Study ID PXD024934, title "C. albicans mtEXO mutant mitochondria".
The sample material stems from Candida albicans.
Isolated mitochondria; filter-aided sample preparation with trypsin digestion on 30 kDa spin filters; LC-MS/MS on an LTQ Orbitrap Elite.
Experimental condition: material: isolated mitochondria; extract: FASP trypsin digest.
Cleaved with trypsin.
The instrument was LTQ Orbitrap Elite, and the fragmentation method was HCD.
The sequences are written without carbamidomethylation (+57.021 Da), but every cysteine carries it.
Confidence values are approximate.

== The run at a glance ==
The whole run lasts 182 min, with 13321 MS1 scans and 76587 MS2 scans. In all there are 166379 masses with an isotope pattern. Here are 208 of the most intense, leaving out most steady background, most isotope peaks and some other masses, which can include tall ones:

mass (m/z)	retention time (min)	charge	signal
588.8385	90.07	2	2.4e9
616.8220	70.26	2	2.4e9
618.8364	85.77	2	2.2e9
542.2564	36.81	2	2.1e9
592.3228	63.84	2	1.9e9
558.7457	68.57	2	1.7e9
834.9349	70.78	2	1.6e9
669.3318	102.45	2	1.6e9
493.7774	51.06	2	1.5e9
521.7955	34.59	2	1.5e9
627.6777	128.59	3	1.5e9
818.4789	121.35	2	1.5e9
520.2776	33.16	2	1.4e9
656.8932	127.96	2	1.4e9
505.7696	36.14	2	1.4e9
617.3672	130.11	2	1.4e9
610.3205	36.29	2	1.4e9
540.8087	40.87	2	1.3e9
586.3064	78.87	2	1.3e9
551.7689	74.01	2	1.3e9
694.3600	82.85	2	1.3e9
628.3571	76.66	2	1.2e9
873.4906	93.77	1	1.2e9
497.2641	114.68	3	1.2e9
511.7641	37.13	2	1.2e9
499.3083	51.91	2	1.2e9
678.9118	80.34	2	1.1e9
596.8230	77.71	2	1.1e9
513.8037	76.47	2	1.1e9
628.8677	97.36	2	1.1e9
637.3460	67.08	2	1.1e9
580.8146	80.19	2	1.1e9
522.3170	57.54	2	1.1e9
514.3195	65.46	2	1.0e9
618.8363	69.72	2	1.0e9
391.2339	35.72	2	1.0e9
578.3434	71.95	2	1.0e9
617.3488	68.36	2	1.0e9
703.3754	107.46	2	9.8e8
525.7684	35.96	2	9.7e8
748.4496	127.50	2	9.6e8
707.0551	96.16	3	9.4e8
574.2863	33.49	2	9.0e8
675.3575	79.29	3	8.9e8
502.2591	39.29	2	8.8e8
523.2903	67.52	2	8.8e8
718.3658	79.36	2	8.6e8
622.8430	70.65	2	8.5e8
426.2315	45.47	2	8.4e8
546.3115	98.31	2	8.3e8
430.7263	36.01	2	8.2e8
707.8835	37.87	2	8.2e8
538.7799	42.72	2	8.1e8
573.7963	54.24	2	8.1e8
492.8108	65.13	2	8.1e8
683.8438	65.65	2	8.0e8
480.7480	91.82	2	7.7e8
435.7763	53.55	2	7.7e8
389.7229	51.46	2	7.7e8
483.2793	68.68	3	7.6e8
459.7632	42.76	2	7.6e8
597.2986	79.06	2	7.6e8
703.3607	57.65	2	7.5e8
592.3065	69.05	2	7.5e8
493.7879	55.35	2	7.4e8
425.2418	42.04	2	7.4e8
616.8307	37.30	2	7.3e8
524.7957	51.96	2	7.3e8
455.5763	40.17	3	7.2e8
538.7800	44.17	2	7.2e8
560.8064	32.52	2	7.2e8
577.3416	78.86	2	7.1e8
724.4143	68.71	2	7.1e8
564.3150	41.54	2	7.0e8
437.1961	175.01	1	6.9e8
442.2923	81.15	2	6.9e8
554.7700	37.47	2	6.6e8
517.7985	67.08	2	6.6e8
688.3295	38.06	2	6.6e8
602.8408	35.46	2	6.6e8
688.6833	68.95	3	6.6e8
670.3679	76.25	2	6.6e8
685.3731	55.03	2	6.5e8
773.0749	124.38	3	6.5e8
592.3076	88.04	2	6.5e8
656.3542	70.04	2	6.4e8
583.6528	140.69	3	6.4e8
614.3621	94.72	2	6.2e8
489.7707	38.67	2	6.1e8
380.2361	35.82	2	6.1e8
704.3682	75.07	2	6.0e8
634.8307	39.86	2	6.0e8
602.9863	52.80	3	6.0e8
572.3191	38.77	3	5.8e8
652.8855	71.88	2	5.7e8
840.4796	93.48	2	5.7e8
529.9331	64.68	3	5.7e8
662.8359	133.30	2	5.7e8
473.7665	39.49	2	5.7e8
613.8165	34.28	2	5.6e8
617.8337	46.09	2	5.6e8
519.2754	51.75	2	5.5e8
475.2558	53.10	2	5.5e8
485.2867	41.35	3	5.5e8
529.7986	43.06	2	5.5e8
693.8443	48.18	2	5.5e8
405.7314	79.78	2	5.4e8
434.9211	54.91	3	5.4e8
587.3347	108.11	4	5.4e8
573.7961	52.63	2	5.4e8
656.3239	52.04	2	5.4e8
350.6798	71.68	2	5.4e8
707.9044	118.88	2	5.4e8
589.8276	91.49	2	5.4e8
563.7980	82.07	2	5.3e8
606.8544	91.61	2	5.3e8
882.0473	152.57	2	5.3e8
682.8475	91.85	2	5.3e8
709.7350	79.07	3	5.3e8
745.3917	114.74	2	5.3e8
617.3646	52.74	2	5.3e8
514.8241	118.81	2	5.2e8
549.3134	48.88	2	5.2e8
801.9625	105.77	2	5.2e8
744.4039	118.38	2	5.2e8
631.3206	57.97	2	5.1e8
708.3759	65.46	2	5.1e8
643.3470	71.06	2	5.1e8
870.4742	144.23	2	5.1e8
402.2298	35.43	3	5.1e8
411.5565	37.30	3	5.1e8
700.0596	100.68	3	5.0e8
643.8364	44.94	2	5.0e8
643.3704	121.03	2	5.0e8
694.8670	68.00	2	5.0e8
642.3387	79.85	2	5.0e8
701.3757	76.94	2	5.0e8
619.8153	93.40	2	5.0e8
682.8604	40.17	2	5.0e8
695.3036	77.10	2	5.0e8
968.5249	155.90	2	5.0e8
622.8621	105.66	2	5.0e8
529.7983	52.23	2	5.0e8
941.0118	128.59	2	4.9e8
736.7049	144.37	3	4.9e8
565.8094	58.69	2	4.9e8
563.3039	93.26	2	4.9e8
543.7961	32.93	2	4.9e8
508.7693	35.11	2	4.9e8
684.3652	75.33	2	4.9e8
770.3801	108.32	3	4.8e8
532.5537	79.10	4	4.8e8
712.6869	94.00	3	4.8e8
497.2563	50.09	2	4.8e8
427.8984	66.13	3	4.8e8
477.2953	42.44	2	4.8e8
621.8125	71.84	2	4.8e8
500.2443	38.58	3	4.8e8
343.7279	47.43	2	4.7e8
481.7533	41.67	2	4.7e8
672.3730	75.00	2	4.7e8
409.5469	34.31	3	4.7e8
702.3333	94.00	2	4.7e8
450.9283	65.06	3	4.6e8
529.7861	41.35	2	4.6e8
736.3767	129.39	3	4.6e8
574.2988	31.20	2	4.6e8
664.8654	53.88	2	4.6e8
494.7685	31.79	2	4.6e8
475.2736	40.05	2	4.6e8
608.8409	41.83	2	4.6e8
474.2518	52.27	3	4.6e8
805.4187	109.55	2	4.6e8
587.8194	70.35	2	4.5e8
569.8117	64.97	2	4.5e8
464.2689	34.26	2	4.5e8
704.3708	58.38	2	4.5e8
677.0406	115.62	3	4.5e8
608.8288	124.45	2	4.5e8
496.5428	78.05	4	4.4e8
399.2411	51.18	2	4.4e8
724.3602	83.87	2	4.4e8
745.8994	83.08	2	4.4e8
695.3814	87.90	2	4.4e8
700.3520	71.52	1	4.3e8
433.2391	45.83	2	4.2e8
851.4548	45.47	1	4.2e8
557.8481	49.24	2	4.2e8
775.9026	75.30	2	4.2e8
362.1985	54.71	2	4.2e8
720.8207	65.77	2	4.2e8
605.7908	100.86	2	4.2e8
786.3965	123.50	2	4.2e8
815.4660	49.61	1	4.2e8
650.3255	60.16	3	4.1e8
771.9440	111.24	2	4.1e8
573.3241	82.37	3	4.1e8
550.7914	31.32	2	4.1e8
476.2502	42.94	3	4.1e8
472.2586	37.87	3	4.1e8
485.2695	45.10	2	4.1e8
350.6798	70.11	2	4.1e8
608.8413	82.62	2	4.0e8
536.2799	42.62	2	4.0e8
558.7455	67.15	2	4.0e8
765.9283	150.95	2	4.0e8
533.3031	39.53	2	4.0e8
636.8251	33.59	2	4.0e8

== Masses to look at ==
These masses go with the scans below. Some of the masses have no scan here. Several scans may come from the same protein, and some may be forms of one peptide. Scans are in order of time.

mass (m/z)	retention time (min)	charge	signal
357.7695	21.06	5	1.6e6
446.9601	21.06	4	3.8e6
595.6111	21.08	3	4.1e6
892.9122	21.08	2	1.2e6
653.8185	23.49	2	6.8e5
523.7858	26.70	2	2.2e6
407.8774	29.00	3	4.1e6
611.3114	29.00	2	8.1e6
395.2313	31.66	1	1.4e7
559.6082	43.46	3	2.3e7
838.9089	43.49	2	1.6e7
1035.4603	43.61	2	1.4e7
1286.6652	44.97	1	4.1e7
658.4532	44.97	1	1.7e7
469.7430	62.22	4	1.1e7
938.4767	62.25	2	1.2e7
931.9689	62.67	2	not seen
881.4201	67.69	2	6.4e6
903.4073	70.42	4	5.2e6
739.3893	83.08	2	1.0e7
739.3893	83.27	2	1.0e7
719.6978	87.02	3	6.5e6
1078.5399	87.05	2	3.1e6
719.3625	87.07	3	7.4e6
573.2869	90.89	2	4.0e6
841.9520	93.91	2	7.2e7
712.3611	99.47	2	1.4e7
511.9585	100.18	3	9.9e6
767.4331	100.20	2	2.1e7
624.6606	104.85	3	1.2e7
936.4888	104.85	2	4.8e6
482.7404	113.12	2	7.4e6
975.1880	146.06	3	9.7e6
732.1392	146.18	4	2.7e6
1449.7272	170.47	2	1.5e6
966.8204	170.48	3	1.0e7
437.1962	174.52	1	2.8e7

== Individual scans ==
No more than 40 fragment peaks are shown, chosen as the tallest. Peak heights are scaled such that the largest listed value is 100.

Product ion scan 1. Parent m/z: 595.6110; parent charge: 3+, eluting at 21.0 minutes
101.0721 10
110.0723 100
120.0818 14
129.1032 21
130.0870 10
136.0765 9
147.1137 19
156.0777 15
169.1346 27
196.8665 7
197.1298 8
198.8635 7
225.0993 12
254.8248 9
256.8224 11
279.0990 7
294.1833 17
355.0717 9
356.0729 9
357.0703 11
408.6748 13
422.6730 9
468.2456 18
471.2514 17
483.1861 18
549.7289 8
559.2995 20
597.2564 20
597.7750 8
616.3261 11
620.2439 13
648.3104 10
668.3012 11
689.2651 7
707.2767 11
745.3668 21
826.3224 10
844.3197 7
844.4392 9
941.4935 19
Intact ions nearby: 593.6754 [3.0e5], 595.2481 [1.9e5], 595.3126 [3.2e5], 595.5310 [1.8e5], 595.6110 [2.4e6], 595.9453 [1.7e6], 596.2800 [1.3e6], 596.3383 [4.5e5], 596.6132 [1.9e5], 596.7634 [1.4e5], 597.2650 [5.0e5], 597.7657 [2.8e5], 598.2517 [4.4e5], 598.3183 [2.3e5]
ID: [+42.0106]-STDHHSHPVEGHQFK 99%
Fragment assignments:
147.1137,y1+
294.1833,y2+
559.2995,y4+
616.3261,y5+
745.3668,y6+
844.4392,y7+
941.4935,y8+
471.2514,y8++
483.1861,b4+
620.2439,b5+
707.2767,b6+
422.6730,b7++
129.1032,y1-H2O+
130.0870,y1-NH3+
689.2651,b6-H2O+
826.3224,b7-H2O+
169.1346,internal-PV-CO
197.1298,internal-PV
225.0993,internal-HS
648.3104,internal-PVEGHQ
101.0721,immonium Q
110.0723,immonium H
120.0818,immonium F

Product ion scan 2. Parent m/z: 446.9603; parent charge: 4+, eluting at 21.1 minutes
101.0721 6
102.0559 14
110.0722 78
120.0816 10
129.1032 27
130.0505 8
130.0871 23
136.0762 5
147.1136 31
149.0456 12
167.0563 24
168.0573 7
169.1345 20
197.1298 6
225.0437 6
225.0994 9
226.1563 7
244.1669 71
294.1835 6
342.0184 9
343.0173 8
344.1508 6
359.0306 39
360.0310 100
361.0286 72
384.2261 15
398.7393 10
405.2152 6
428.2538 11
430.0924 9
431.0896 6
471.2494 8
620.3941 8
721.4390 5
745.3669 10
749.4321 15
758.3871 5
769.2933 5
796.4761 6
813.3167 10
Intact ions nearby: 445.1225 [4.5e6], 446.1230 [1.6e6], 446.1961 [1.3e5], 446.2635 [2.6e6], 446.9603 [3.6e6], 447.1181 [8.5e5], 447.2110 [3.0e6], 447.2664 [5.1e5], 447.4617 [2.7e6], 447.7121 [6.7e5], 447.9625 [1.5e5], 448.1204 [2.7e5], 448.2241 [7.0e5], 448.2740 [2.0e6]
The same neutral mass as scan 1, at another charge and at about the same time. Recurring here: that scan's y1+, y2+, y6+ and y8++.
ID: [+42.0106]-STDHHSHPVEGHQFK 90%
Fragment assignments:
147.1136,y1+
294.1835,y2+
745.3669,y6+
471.2494,y8++
130.0505,b1+
129.1032,y1-H2O+
130.0871,y1-NH3+
405.2152,y3-NH3+
102.0559,a1+
101.0721,immonium Q
110.0722,immonium H
120.0816,immonium F

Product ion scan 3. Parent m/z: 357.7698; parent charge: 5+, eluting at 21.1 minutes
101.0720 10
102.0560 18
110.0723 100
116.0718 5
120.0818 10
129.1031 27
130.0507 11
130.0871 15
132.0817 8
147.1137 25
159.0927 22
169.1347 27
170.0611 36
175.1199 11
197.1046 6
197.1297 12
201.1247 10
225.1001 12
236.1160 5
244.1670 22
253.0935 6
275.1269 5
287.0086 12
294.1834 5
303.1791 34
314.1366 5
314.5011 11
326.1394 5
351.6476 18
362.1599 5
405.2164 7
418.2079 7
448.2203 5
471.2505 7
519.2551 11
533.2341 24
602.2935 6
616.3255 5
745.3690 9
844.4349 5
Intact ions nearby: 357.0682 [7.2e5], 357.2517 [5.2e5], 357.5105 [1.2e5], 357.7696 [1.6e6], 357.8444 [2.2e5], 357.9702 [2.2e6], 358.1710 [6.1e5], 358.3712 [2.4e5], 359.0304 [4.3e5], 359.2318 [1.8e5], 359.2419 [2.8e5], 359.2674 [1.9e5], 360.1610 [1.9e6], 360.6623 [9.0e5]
The same neutral mass as scan 2, at another charge and at about the same time. Recurring here: scan 2's b1+, y1+, y2+, y6+ and y8++.
ID: [+42.0106]-STDHHSHPVEGHQFK 99%
Fragment assignments:
147.1137,y1+
294.1834,y2+
616.3255,y5+
745.3690,y6+
844.4349,y7+
471.2505,y8++
314.5011,y8+++
130.0507,b1+
129.1031,y1-H2O+
130.0871,y1-NH3+
405.2164,y3-NH3+
102.0560,a1+
362.1599,internal-HHS
101.0720,immonium Q
110.0723,immonium H
120.0818,immonium F

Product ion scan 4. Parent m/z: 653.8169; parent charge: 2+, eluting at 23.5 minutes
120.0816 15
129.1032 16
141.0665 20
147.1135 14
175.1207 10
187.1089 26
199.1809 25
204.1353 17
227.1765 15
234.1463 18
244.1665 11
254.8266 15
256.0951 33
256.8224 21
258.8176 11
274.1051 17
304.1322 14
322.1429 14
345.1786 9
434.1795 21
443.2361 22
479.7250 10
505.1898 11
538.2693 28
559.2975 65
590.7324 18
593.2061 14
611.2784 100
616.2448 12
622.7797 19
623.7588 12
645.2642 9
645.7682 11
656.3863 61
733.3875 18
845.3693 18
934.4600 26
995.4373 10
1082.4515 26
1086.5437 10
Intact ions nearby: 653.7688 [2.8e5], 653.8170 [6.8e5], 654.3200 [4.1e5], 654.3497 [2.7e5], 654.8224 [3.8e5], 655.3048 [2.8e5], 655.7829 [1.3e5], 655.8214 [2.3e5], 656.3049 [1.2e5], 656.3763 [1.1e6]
ID: GTDVSNSGATNVGK 90%
Fragment assignments:
147.1135,y1+
204.1353,y2+
733.3875,y8+
934.4600,y10+
274.1051,b3+
129.1032,y1-H2O+
187.1089,y2-NH3+
141.0665,b2-H2O+
256.0951,b3-H2O+

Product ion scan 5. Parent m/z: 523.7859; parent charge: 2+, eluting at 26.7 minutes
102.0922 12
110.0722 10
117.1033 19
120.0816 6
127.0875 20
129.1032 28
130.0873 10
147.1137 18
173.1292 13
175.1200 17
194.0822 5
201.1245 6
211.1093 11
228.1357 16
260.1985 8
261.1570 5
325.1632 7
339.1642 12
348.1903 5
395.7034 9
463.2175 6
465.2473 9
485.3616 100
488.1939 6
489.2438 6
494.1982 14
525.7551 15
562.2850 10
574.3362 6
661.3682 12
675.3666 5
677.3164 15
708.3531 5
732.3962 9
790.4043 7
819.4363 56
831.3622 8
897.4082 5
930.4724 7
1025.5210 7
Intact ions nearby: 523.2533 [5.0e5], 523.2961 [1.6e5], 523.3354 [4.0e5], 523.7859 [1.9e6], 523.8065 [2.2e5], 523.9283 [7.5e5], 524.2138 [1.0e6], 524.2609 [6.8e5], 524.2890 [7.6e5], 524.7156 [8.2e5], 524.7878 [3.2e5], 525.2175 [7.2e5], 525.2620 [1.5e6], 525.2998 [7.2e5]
ID: VQSASAQLSR 99%
Fragment assignments:
175.1200,y1+
574.3362,y5+
661.3682,y6+
819.4363,y8+
228.1357,b2+
930.4724,y9-NH3+
465.2473,y9-H2O++
211.1093,b2-NH3+

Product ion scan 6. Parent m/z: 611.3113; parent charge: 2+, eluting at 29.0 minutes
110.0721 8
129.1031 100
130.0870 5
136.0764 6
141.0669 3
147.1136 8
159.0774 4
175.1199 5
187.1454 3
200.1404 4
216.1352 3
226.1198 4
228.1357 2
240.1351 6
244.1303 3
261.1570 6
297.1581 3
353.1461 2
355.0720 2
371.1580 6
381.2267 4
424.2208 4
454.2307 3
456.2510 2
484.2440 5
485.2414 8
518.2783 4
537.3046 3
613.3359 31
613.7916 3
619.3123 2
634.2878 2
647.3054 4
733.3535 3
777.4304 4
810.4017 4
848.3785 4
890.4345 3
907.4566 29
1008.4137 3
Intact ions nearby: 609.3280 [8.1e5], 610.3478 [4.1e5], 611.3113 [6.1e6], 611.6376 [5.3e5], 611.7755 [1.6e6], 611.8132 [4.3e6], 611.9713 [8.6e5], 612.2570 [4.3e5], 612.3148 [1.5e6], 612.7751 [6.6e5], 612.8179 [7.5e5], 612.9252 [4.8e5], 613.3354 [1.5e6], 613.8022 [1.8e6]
ID: GEKPGSELYNK 99%
Fragment assignments:
147.1136,y1+
261.1570,y2+
424.2208,y3+
537.3046,y4+
810.4017,y7+
907.4566,y8+
454.2307,y8++
518.2783,y9++
129.1031,y1-H2O+
130.0870,y1-NH3+
244.1303,y2-NH3+
890.4345,y8-NH3+
297.1581,b3-H2O+
226.1198,b5-H2O++
159.0774,a2+
371.1580,internal-PGSE
484.2440,internal-PGSEL
647.3054,internal-PGSELY
136.0764,immonium Y

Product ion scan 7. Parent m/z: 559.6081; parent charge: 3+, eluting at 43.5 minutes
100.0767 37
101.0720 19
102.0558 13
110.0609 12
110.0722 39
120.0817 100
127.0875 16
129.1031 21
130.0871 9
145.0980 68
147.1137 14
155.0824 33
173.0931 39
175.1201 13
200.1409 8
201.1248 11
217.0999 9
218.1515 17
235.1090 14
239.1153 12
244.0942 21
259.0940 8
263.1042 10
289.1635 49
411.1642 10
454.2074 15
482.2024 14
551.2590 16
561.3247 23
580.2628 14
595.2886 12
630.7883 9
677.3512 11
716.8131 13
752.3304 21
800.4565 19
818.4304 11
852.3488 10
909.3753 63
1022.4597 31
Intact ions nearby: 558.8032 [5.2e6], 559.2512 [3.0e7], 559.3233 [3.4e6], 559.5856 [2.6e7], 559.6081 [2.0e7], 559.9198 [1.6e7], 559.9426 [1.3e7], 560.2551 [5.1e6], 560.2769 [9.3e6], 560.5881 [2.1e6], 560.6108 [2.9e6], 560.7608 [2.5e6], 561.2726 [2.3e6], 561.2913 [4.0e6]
ID: FDQVEEEPEKVEAK 90%
Fragment assignments:
147.1137,y1+
218.1515,y2+
800.4565,y7+
263.1042,b2+
129.1031,y1-H2O+
130.0871,y1-NH3+
200.1409,y2-H2O+
201.1248,y2-NH3+
235.1090,a2+
101.0720,immonium Q
102.0558,immonium E
120.0817,immonium F

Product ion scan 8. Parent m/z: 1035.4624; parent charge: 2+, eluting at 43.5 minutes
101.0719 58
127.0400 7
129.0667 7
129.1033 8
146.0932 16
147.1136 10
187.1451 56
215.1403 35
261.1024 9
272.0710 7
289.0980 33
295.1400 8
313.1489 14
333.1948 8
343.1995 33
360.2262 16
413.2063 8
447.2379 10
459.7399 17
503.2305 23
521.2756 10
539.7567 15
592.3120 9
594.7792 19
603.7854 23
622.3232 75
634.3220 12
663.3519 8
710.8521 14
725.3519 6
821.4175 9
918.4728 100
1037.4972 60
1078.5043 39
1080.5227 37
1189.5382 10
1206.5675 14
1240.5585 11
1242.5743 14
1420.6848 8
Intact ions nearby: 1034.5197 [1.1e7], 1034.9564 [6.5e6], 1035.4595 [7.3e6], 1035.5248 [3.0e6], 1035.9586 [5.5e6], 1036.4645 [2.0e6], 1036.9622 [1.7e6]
ID: no reliable match

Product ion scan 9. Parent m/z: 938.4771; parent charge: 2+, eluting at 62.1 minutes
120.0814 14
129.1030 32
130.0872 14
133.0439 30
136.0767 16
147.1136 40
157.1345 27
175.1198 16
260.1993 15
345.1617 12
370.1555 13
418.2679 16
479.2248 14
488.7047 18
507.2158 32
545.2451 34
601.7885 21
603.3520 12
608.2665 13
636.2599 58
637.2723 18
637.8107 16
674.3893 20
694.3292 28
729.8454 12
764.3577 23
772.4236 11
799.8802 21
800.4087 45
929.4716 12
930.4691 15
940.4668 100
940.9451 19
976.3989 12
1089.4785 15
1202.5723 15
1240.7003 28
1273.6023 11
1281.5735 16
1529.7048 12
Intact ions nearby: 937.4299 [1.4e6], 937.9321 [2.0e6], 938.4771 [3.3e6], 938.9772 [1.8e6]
ID: no confident match

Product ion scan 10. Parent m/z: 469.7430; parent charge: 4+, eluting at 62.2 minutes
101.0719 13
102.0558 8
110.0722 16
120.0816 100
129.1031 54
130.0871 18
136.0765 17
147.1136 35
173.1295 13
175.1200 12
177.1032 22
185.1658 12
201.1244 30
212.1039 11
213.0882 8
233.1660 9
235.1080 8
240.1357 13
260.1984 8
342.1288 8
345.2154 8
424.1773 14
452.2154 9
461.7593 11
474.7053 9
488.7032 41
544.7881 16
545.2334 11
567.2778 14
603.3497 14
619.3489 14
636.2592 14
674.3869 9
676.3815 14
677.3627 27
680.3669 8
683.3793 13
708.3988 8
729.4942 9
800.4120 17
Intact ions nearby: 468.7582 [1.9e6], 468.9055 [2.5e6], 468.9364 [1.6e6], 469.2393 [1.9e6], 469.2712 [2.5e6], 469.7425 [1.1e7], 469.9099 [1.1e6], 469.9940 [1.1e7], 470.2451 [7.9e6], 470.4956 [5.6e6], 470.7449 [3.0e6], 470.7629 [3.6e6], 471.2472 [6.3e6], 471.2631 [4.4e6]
ID: HSMHE[+14.0157]PNELLAGGASAIK 35%
Fragment assignments:
147.1136,y1+
260.1984,y2+
603.3497,y7+
674.3869,y8+
636.2592,b5+
424.1773,b7++
488.7032,b8++
129.1031,y1-H2O+
130.0871,y1-NH3+
201.1244,y4-NH3++
683.3793,y14-H2O++
102.0558,immonium E
110.0722,immonium H

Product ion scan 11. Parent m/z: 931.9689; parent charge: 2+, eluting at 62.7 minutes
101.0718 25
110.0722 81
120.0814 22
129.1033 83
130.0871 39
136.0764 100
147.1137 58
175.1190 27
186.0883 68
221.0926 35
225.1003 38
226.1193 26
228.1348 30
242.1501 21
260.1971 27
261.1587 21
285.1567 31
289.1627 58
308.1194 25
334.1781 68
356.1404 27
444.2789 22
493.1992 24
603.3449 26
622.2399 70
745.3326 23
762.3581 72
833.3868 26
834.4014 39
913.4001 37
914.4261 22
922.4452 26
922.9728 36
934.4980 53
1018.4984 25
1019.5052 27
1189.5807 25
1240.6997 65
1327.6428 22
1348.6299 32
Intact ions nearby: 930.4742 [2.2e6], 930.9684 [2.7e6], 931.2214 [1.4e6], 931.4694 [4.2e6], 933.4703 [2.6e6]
ID: HSMHEPNELLAGGASAIK via the M+1 peak 90%
Fragment assignments:
147.1137,y1+
260.1971,y2+
603.3449,y7+
1240.6997,y13+
225.1003,b2+
356.1404,b3+
493.1992,b4+
622.2399,b5+
129.1033,y1-H2O+
130.0871,y1-NH3+
922.4452,parent-H2O++
186.0883,internal-AGG
242.1501,internal-LAG
110.0722,immonium H

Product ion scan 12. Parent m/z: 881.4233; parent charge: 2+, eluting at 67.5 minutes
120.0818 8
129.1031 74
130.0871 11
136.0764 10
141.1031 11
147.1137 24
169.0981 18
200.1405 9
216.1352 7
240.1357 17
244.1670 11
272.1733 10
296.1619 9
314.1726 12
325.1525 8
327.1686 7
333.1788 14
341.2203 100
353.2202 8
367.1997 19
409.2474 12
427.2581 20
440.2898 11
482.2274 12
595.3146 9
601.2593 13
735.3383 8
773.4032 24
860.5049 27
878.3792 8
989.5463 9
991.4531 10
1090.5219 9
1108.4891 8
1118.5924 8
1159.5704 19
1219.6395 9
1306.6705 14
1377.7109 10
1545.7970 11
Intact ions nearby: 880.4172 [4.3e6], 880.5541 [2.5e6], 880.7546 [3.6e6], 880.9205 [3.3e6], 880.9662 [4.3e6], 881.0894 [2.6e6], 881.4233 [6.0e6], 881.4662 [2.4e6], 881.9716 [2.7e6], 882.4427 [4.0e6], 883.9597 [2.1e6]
ID: AKGDNDPLDVCEIGEK via the M+2 peak 90%
Fragment assignments:
147.1137,y1+
333.1788,y3+
735.3383,y6+
1159.5704,y10+
200.1405,b2+
601.2593,b6+
129.1031,y1-H2O+
130.0871,y1-NH3+
240.1357,b3-NH3+

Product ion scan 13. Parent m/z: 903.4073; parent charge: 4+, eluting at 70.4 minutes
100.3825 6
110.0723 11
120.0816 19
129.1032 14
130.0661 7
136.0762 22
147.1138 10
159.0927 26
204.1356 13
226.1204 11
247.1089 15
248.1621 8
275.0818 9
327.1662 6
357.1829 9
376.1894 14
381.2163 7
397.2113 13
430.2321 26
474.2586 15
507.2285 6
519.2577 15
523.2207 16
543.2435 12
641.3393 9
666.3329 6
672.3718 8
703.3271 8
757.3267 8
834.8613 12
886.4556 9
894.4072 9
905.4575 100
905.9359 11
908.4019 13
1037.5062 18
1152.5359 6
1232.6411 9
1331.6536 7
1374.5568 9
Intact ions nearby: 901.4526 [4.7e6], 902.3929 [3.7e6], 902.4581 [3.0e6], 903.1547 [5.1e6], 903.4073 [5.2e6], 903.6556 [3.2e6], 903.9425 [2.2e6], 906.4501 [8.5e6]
ID: NCFPHHGYIHNYGAFPQTWEDPNQSHPETK via the M+2 peak 90%
Fragment assignments:
147.1138,y1+
248.1621,y2+
474.2586,y4+
1037.5062,y9+
519.2577,y9++
1152.5359,y10+
275.0818,b2+
834.8613,b14++
908.4019,b15++
129.1032,y1-H2O+
327.1662,internal-PQT
110.0723,immonium H
120.0816,immonium F
136.0762,immonium Y
159.0927,immonium W

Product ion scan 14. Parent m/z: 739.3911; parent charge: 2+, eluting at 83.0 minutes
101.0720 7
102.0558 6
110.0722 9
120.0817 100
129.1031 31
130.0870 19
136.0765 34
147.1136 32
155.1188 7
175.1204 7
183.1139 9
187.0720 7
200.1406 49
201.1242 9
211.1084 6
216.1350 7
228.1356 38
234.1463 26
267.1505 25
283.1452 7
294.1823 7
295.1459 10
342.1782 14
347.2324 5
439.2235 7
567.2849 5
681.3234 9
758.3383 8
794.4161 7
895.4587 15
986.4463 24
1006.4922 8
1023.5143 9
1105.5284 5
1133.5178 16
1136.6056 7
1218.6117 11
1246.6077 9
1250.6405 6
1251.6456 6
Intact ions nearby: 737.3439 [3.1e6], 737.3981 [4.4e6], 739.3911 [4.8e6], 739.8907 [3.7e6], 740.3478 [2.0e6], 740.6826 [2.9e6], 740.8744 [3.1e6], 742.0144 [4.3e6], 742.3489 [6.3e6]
ID: NLNLQTLNQYEK 99%
Fragment assignments:
147.1136,y1+
439.2235,y3+
567.2849,y4+
681.3234,y5+
794.4161,y6+
895.4587,y7+
1023.5143,y8+
1136.6056,y9+
1250.6405,y10+
228.1356,b2+
342.1782,b3+
129.1031,y1-H2O+
130.0870,y1-NH3+
1006.4922,y8-NH3+
211.1084,b2-NH3+
200.1406,a2+
101.0720,immonium Q
102.0558,immonium E
136.0765,immonium Y
1251.6456,y10+ M+1

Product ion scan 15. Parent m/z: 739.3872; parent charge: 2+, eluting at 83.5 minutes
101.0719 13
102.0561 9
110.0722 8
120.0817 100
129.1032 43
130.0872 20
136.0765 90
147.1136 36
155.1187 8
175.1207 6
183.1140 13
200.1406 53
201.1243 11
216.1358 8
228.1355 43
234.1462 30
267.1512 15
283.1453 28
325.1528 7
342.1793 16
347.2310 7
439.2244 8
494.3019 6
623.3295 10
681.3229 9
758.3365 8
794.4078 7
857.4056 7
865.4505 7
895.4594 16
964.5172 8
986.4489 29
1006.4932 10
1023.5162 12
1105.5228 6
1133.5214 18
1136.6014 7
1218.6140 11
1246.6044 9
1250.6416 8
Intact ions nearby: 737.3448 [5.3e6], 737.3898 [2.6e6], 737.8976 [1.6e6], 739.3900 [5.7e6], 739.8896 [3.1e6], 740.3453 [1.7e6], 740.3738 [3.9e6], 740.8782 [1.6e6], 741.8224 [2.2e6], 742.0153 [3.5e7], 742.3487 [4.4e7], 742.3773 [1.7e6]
Same precursor as scan 14. Shared peaks include scan 14's y1+, y3+, y5+, y6+, y7+, y8+, y9+ and y10+.
ID: NLNLQTLNQYEK 99%
Fragment assignments:
147.1136,y1+
439.2244,y3+
681.3229,y5+
794.4078,y6+
895.4594,y7+
1023.5162,y8+
1136.6014,y9+
1250.6416,y10+
228.1355,b2+
342.1793,b3+
129.1032,y1-H2O+
130.0872,y1-NH3+
1006.4932,y8-NH3+
325.1528,b3-NH3+
200.1406,a2+
101.0719,immonium Q
102.0561,immonium E
136.0765,immonium Y

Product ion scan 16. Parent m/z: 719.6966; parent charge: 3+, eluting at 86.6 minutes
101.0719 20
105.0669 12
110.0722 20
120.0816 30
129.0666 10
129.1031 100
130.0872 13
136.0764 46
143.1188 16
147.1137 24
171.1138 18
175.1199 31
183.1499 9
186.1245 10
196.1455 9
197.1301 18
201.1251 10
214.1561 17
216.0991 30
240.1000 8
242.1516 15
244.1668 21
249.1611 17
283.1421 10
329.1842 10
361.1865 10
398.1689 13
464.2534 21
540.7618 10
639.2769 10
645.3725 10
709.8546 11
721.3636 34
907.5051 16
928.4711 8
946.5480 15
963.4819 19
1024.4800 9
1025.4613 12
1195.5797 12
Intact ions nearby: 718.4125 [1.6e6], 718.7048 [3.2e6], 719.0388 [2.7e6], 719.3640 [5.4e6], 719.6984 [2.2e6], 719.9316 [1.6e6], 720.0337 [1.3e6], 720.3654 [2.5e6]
ID: DGKPVSPFHDIPLYANEEK via the M+1 peak 60%
Fragment assignments:
147.1137,y1+
963.4819,y8+
928.4711,y16++
540.7618,b10++
129.1031,y1-H2O+
130.0872,y1-NH3+
283.1421,b3-H2O+
110.0722,immonium H
120.0816,immonium F
136.0764,immonium Y

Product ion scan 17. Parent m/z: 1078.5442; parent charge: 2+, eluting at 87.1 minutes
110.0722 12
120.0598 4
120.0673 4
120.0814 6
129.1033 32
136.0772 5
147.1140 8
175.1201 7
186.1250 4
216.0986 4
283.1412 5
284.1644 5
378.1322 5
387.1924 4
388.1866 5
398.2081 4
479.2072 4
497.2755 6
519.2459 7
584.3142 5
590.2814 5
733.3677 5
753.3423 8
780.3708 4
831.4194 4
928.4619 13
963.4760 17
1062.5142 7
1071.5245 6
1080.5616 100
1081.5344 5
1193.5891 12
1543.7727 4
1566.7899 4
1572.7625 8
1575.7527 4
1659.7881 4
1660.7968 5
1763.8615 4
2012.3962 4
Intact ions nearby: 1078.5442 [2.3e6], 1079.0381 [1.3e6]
ID: DGKPVSPFHDIPLYANEEK 99%
Fragment assignments:
147.1140,y1+
519.2459,y4+
590.2814,y5+
753.3423,y6+
963.4760,y8+
1572.7625,y13+
1659.7881,y14+
928.4619,y16++
398.2081,b4+
497.2755,b5+
584.3142,b6+
1193.5891,b11+
1566.7899,b14+
129.1033,y1-H2O+
387.1924,y3-H2O+
283.1412,b3-H2O+
1062.5142,b10-H2O+
110.0722,immonium H
120.0814,immonium F
136.0772,immonium Y
1660.7968,y14+ M+1

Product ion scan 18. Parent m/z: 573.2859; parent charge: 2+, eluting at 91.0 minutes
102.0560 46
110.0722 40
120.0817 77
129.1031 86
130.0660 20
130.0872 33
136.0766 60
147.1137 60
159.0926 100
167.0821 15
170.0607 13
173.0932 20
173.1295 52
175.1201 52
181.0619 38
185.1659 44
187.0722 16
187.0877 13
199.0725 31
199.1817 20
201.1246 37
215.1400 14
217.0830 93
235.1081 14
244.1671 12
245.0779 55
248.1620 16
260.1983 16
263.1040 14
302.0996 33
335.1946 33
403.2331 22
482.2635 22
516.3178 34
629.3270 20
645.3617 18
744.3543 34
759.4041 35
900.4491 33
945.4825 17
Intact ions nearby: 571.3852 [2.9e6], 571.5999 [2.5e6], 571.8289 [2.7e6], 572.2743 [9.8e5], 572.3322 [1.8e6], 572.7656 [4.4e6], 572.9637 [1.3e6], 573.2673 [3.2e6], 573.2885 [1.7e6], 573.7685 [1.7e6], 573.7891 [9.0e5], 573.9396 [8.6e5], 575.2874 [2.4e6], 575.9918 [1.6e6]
ID: EAWNELIDR 99%
Fragment assignments:
175.1201,y1+
403.2331,y3+
516.3178,y4+
645.3617,y5+
759.4041,y6+
945.4825,y7+
102.0560,a1+
173.0932,a2+
159.0926,immonium W
Another precursor seems to contribute: DEGVDFFSTK, 2+, precursor 572.77. Ions: y1+ 147.1137, b2+ 245.0779, y2+ 248.1620, b3+ 302.0996, y3+ 335.1946, y4+ 482.2635, y8+ 900.4491

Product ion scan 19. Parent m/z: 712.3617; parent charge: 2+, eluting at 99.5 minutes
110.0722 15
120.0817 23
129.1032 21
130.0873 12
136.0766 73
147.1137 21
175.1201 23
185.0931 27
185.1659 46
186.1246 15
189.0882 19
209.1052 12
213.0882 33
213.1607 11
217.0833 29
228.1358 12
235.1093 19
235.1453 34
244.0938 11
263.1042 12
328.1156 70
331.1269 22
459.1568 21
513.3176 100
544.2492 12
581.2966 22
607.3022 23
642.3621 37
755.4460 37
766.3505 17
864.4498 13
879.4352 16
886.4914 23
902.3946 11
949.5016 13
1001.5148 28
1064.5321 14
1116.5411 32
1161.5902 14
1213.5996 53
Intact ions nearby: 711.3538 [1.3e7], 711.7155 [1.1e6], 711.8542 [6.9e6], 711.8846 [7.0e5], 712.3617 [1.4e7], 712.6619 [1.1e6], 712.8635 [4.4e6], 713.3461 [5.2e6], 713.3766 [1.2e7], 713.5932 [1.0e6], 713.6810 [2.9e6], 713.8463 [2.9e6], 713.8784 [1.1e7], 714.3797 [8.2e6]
ID: SENVQDFINEVK via the M+2 peak 45%
Fragment assignments:
147.1137,y1+
864.4498,y7+
217.0833,b2+
331.1269,b3+
129.1032,y1-H2O+
130.0873,y1-NH3+
189.0882,a2+
120.0817,immonium F

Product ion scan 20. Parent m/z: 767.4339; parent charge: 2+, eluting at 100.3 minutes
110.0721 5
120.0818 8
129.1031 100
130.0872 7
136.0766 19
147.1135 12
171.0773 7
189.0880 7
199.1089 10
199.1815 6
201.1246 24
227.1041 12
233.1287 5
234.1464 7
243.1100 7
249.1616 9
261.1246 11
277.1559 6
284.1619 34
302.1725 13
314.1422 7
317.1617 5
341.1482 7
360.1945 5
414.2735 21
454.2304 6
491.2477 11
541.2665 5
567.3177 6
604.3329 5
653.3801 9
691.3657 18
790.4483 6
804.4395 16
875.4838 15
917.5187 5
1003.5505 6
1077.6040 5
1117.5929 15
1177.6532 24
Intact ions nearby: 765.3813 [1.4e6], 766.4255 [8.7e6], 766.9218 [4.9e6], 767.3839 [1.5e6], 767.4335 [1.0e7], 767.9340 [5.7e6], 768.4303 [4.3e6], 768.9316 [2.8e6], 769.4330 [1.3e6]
ID: DIKPENILYLTSK 90%
Fragment assignments:
147.1135,y1+
234.1464,y2+
1177.6532,y10+
653.3801,y11++
129.1031,y1-H2O+
130.0872,y1-NH3+
201.1246,a2+
341.1482,internal-PEN
454.2304,internal-PENI
567.3177,internal-PENIL
136.0766,immonium Y
Another precursor seems to contribute: STLINQAISLSQEK, 2+, precursor 766.43. Ions: b2+ 189.0880, b3+ 302.1725, y4+ 491.2477, y5+ 604.3329, y6+ 691.3657, y8+ 875.4838

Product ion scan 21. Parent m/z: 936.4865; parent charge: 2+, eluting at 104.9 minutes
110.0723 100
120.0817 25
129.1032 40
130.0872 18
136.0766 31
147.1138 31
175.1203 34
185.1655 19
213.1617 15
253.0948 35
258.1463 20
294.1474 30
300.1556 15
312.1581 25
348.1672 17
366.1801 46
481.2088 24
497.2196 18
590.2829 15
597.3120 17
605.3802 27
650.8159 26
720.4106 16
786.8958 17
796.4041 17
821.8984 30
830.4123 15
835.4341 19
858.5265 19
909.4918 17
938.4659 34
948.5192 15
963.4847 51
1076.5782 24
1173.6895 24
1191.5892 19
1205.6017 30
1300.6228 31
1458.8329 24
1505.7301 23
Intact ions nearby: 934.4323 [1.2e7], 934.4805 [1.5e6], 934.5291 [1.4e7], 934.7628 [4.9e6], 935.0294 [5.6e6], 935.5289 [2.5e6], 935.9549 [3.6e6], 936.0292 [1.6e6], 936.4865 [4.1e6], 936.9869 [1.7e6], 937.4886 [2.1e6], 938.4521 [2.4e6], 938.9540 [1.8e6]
ID: LVSPFHDIPLYANEEK 90%
Fragment assignments:
147.1138,y1+
590.2829,y5+
963.4847,y8+
1076.5782,y9+
1191.5892,y10+
786.8958,y13++
830.4123,y14++
213.1617,b2+
796.4041,b7+
909.4918,b8+
129.1032,y1-H2O+
130.0872,y1-NH3+
258.1463,y2-H2O+
821.8984,y14-NH3++
185.1655,a2+
253.0948,internal-HD
366.1801,internal-HDI
497.2196,internal-PFHD
110.0723,immonium H
120.0817,immonium F
136.0766,immonium Y

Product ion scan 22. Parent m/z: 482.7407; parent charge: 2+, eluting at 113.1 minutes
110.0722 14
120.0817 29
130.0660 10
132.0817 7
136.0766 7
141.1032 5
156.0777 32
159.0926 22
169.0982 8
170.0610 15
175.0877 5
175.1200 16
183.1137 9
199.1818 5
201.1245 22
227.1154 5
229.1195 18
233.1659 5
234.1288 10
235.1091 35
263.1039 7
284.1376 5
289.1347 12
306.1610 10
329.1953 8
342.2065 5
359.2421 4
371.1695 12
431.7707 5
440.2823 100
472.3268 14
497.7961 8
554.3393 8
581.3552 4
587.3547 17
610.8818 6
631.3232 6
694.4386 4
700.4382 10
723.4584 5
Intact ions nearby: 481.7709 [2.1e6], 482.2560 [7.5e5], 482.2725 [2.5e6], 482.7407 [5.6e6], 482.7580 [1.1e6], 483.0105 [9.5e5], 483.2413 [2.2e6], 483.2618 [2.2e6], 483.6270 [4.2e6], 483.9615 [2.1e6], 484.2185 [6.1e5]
ID: WFFISGAH 99%
Fragment assignments:
156.0777,y1+
227.1154,y2+
284.1376,y3+
371.1695,y4+
631.3232,y6+
306.1610,a2+
110.0722,immonium H
120.0817,immonium F
159.0926,immonium W

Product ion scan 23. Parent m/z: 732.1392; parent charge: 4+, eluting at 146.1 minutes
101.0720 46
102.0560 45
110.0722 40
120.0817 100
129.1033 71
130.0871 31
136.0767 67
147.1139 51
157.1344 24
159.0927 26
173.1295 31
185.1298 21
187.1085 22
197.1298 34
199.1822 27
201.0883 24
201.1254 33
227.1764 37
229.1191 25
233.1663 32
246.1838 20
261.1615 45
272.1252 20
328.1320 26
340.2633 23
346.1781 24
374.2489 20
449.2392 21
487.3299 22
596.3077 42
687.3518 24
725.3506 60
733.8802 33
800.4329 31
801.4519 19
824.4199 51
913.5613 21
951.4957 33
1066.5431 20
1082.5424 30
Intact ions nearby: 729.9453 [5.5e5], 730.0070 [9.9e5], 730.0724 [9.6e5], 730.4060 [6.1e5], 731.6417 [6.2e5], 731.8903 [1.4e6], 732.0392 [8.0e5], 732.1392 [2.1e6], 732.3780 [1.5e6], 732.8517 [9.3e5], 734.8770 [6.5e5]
ID: ALQFNPDNRPTATELLN[+0.9840]DPWLVSIAK via the M+1 peak 35%; or ALQFN[+0.9840]PDNRPTATELLNDPWLVSIAK via the M+1 peak 10%; or ALQFNPDN[+0.9840]RPTATELLNDPWLVSIAK via the M+1 peak 10%
Fragment assignments (top candidate):
147.1139,y1+
913.5613,y8+
800.4329,y14++
185.1298,b2+
129.1033,y1-H2O+
130.0871,y1-NH3+
201.1254,y2-NH3+
157.1344,a2+
101.0720,immonium Q
102.0560,immonium E
120.0817,immonium F
159.0927,immonium W

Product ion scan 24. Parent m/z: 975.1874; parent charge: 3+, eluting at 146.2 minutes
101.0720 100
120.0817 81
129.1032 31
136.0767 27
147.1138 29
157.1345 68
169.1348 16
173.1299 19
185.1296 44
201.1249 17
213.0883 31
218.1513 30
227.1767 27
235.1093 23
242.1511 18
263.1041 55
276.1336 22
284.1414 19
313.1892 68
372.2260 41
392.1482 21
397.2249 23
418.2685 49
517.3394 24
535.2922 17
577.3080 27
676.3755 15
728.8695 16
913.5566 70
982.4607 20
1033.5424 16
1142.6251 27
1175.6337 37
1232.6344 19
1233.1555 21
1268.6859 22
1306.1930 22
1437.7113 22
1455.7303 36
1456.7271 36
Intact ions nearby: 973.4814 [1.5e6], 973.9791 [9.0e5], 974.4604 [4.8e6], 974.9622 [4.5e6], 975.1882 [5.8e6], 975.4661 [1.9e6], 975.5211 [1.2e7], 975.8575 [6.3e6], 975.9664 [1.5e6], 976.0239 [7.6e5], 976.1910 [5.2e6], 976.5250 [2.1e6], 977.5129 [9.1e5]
ID: ALQFNPDNRPTATELLNDPWLVSIAK 90%
Fragment assignments:
147.1138,y1+
218.1513,y2+
418.2685,y4+
517.3394,y5+
913.5566,y8+
1142.6251,y10+
1175.6337,y21++
1306.1930,y23++
185.1296,b2+
313.1892,b3+
129.1032,y1-H2O+
201.1249,y2-NH3+
157.1345,a2+
213.0883,internal-PD
227.1767,internal-LL
242.1511,internal-LQ
276.1336,internal-QF
284.1414,internal-PW
397.2249,internal-PWL
101.0720,immonium Q
120.0817,immonium F

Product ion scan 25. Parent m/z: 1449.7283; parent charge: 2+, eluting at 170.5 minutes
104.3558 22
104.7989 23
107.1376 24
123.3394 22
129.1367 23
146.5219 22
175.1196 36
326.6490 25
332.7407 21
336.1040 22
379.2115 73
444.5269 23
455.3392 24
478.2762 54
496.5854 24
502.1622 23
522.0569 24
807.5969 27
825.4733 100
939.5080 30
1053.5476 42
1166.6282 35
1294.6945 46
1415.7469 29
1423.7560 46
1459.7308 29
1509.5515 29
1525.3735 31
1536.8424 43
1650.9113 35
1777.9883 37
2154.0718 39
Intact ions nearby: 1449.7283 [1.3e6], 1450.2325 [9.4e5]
ID: GNESMIIDEMQLLEQLNNPHIVGFR via the M+1 peak 75%; or GN[+0.9840]ESMIIDEMQLLEQLNNPHIVGFR 10%
Fragment assignments (top candidate):
175.1196,y1+
379.2115,y3+
478.2762,y4+
825.4733,y7+
939.5080,y8+
1053.5476,y9+
1166.6282,y10+
1294.6945,y11+
1423.7560,y12+
1536.8424,y13+
1777.9883,y15+
502.1622,b5-NH3+

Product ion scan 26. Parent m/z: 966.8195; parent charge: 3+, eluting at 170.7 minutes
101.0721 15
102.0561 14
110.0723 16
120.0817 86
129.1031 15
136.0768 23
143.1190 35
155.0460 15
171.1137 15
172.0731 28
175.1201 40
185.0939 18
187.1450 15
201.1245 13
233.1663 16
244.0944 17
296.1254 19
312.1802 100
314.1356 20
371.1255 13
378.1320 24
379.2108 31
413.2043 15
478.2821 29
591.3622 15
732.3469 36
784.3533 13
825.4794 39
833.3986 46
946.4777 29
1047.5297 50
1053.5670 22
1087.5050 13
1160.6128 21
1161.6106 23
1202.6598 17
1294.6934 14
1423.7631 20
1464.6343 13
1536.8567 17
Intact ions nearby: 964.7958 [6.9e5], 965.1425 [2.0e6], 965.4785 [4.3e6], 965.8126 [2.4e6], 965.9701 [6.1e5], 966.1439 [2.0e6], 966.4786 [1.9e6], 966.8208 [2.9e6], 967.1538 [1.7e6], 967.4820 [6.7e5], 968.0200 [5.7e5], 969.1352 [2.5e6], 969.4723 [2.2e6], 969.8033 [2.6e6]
ID: GNESMIIDEMQLLEQLNNPHIVGFR via the M+1 peak 90%
Fragment assignments:
175.1201,y1+
379.2108,y3+
478.2821,y4+
591.3622,y5+
825.4794,y7+
1053.5670,y9+
1294.6934,y11+
1423.7631,y12+
1536.8567,y13+
172.0731,b2+
155.0460,b2-NH3+
371.1255,b4-NH3+
244.0944,internal-NE
101.0721,immonium Q
102.0561,immonium E
110.0723,immonium H
120.0817,immonium F

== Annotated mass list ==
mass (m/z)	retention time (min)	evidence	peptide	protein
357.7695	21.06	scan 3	[+42.0106]-STDHHSHPVEGHQFK	CMK2
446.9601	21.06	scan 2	[+42.0106]-STDHHSHPVEGHQFK	CMK2
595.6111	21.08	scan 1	[+42.0106]-STDHHSHPVEGHQFK	CMK2
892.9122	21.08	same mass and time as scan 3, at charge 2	[+42.0106]-STDHHSHPVEGHQFK	CMK2
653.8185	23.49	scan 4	GTDVSNSGATNVGK	CMK2
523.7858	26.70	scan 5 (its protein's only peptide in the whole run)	VQSASAQLSR	Conserved oligomeric Golgi complex subunit 5 (A0A1D8PEI0) (rests on one peptide)
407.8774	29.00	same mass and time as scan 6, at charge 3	GEKPGSELYNK	Cation efflux protein transmembrane domain-containing protein (A0A1D8PDG5)
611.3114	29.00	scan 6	GEKPGSELYNK	Cation efflux protein transmembrane domain-containing protein (A0A1D8PDG5)
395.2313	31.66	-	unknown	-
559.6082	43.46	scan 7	FDQVEEEPEKVEAK	Cation efflux protein transmembrane domain-containing protein (A0A1D8PDG5)
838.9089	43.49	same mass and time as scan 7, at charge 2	FDQVEEEPEKVEAK	Cation efflux protein transmembrane domain-containing protein (A0A1D8PDG5)
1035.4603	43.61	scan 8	unknown	-
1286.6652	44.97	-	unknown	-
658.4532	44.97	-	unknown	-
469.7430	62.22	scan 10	HSMHE[+14.0157]PNELLAGGASAIK (only a guess)	Cation efflux protein transmembrane domain-containing protein (A0A1D8PDG5), if the peptide is right
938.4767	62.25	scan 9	unknown	-
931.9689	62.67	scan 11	HSMHEPNELLAGGASAIK via the M+1 peak	Cation efflux protein transmembrane domain-containing protein (A0A1D8PDG5)
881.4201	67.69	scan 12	AKGDNDPLDVCEIGEK via the M+2 peak	IPP1
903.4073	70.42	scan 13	NCFPHHGYIHNYGAFPQTWEDPNQSHPETK via the M+2 peak	IPP1
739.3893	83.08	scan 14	NLNLQTLNQYEK	Cation efflux protein transmembrane domain-containing protein (A0A1D8PDG5)
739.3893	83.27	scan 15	NLNLQTLNQYEK	Cation efflux protein transmembrane domain-containing protein (A0A1D8PDG5)
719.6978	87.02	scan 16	DGKPVSPFHDIPLYANEEK via the M+1 peak (uncertain)	a variant or close relative of IPP1, if the peptide is right
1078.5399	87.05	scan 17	DGKPVSPFHDIPLYANEEK	a variant or close relative of IPP1
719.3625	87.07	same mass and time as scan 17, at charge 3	DGKPVSPFHDIPLYANEEK	a variant or close relative of IPP1
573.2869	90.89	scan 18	EAWNELIDR	Cation efflux protein transmembrane domain-containing protein (A0A1D8PDG5)
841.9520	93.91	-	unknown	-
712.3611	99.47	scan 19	SENVQDFINEVK via the M+2 peak (only a guess)	CMK2, if the peptide is right
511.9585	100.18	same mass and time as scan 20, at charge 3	DIKPENILYLTSK	CMK2
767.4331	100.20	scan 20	DIKPENILYLTSK	CMK2
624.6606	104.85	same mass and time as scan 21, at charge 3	LVSPFHDIPLYANEEK	IPP1
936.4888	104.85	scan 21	LVSPFHDIPLYANEEK	IPP1
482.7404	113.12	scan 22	WFFISGAH	IPP1
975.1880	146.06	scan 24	ALQFNPDNRPTATELLNDPWLVSIAK	CMK2
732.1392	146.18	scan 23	ALQFNPDNRPTATELLN[+0.9840]DPWLVSIAK via the M+1 peak (only a guess)	CMK2, if the peptide is right
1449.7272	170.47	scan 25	GNESMIIDEMQLLEQLNNPHIVGFR via the M+1 peak (uncertain)	CMK2
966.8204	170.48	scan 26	GNESMIIDEMQLLEQLNNPHIVGFR via the M+1 peak	CMK2
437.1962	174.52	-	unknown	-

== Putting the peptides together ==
- Scans 1, 2, 3, 4, 20, 24, 25 and 26: 5 peptides of calcium/calmodulin-dependent protein kinase (CMK2, Q59XV1). These scans cover residues 2-16, 73-97, 156-168, 273-298 and 422-435 of its 477 residues. Scans 19 and 23 may belong here too.
- Scans 6, 7, 11, 14, 15 and 18: 5 peptides of Cation efflux protein transmembrane domain-containing protein (CAALFM_C104980CA, A0A1D8PDG5). These scans cover residues 126-143, 389-408, 452-463 and 483-496 of its 519 residues. Scan 10 may belong here too.
- Scans 12, 13, 17, 21 and 22: 5 peptides of Inorganic pyrophosphatase (IPP1, P83777) or of its close relatives. Scan 16 may belong here too.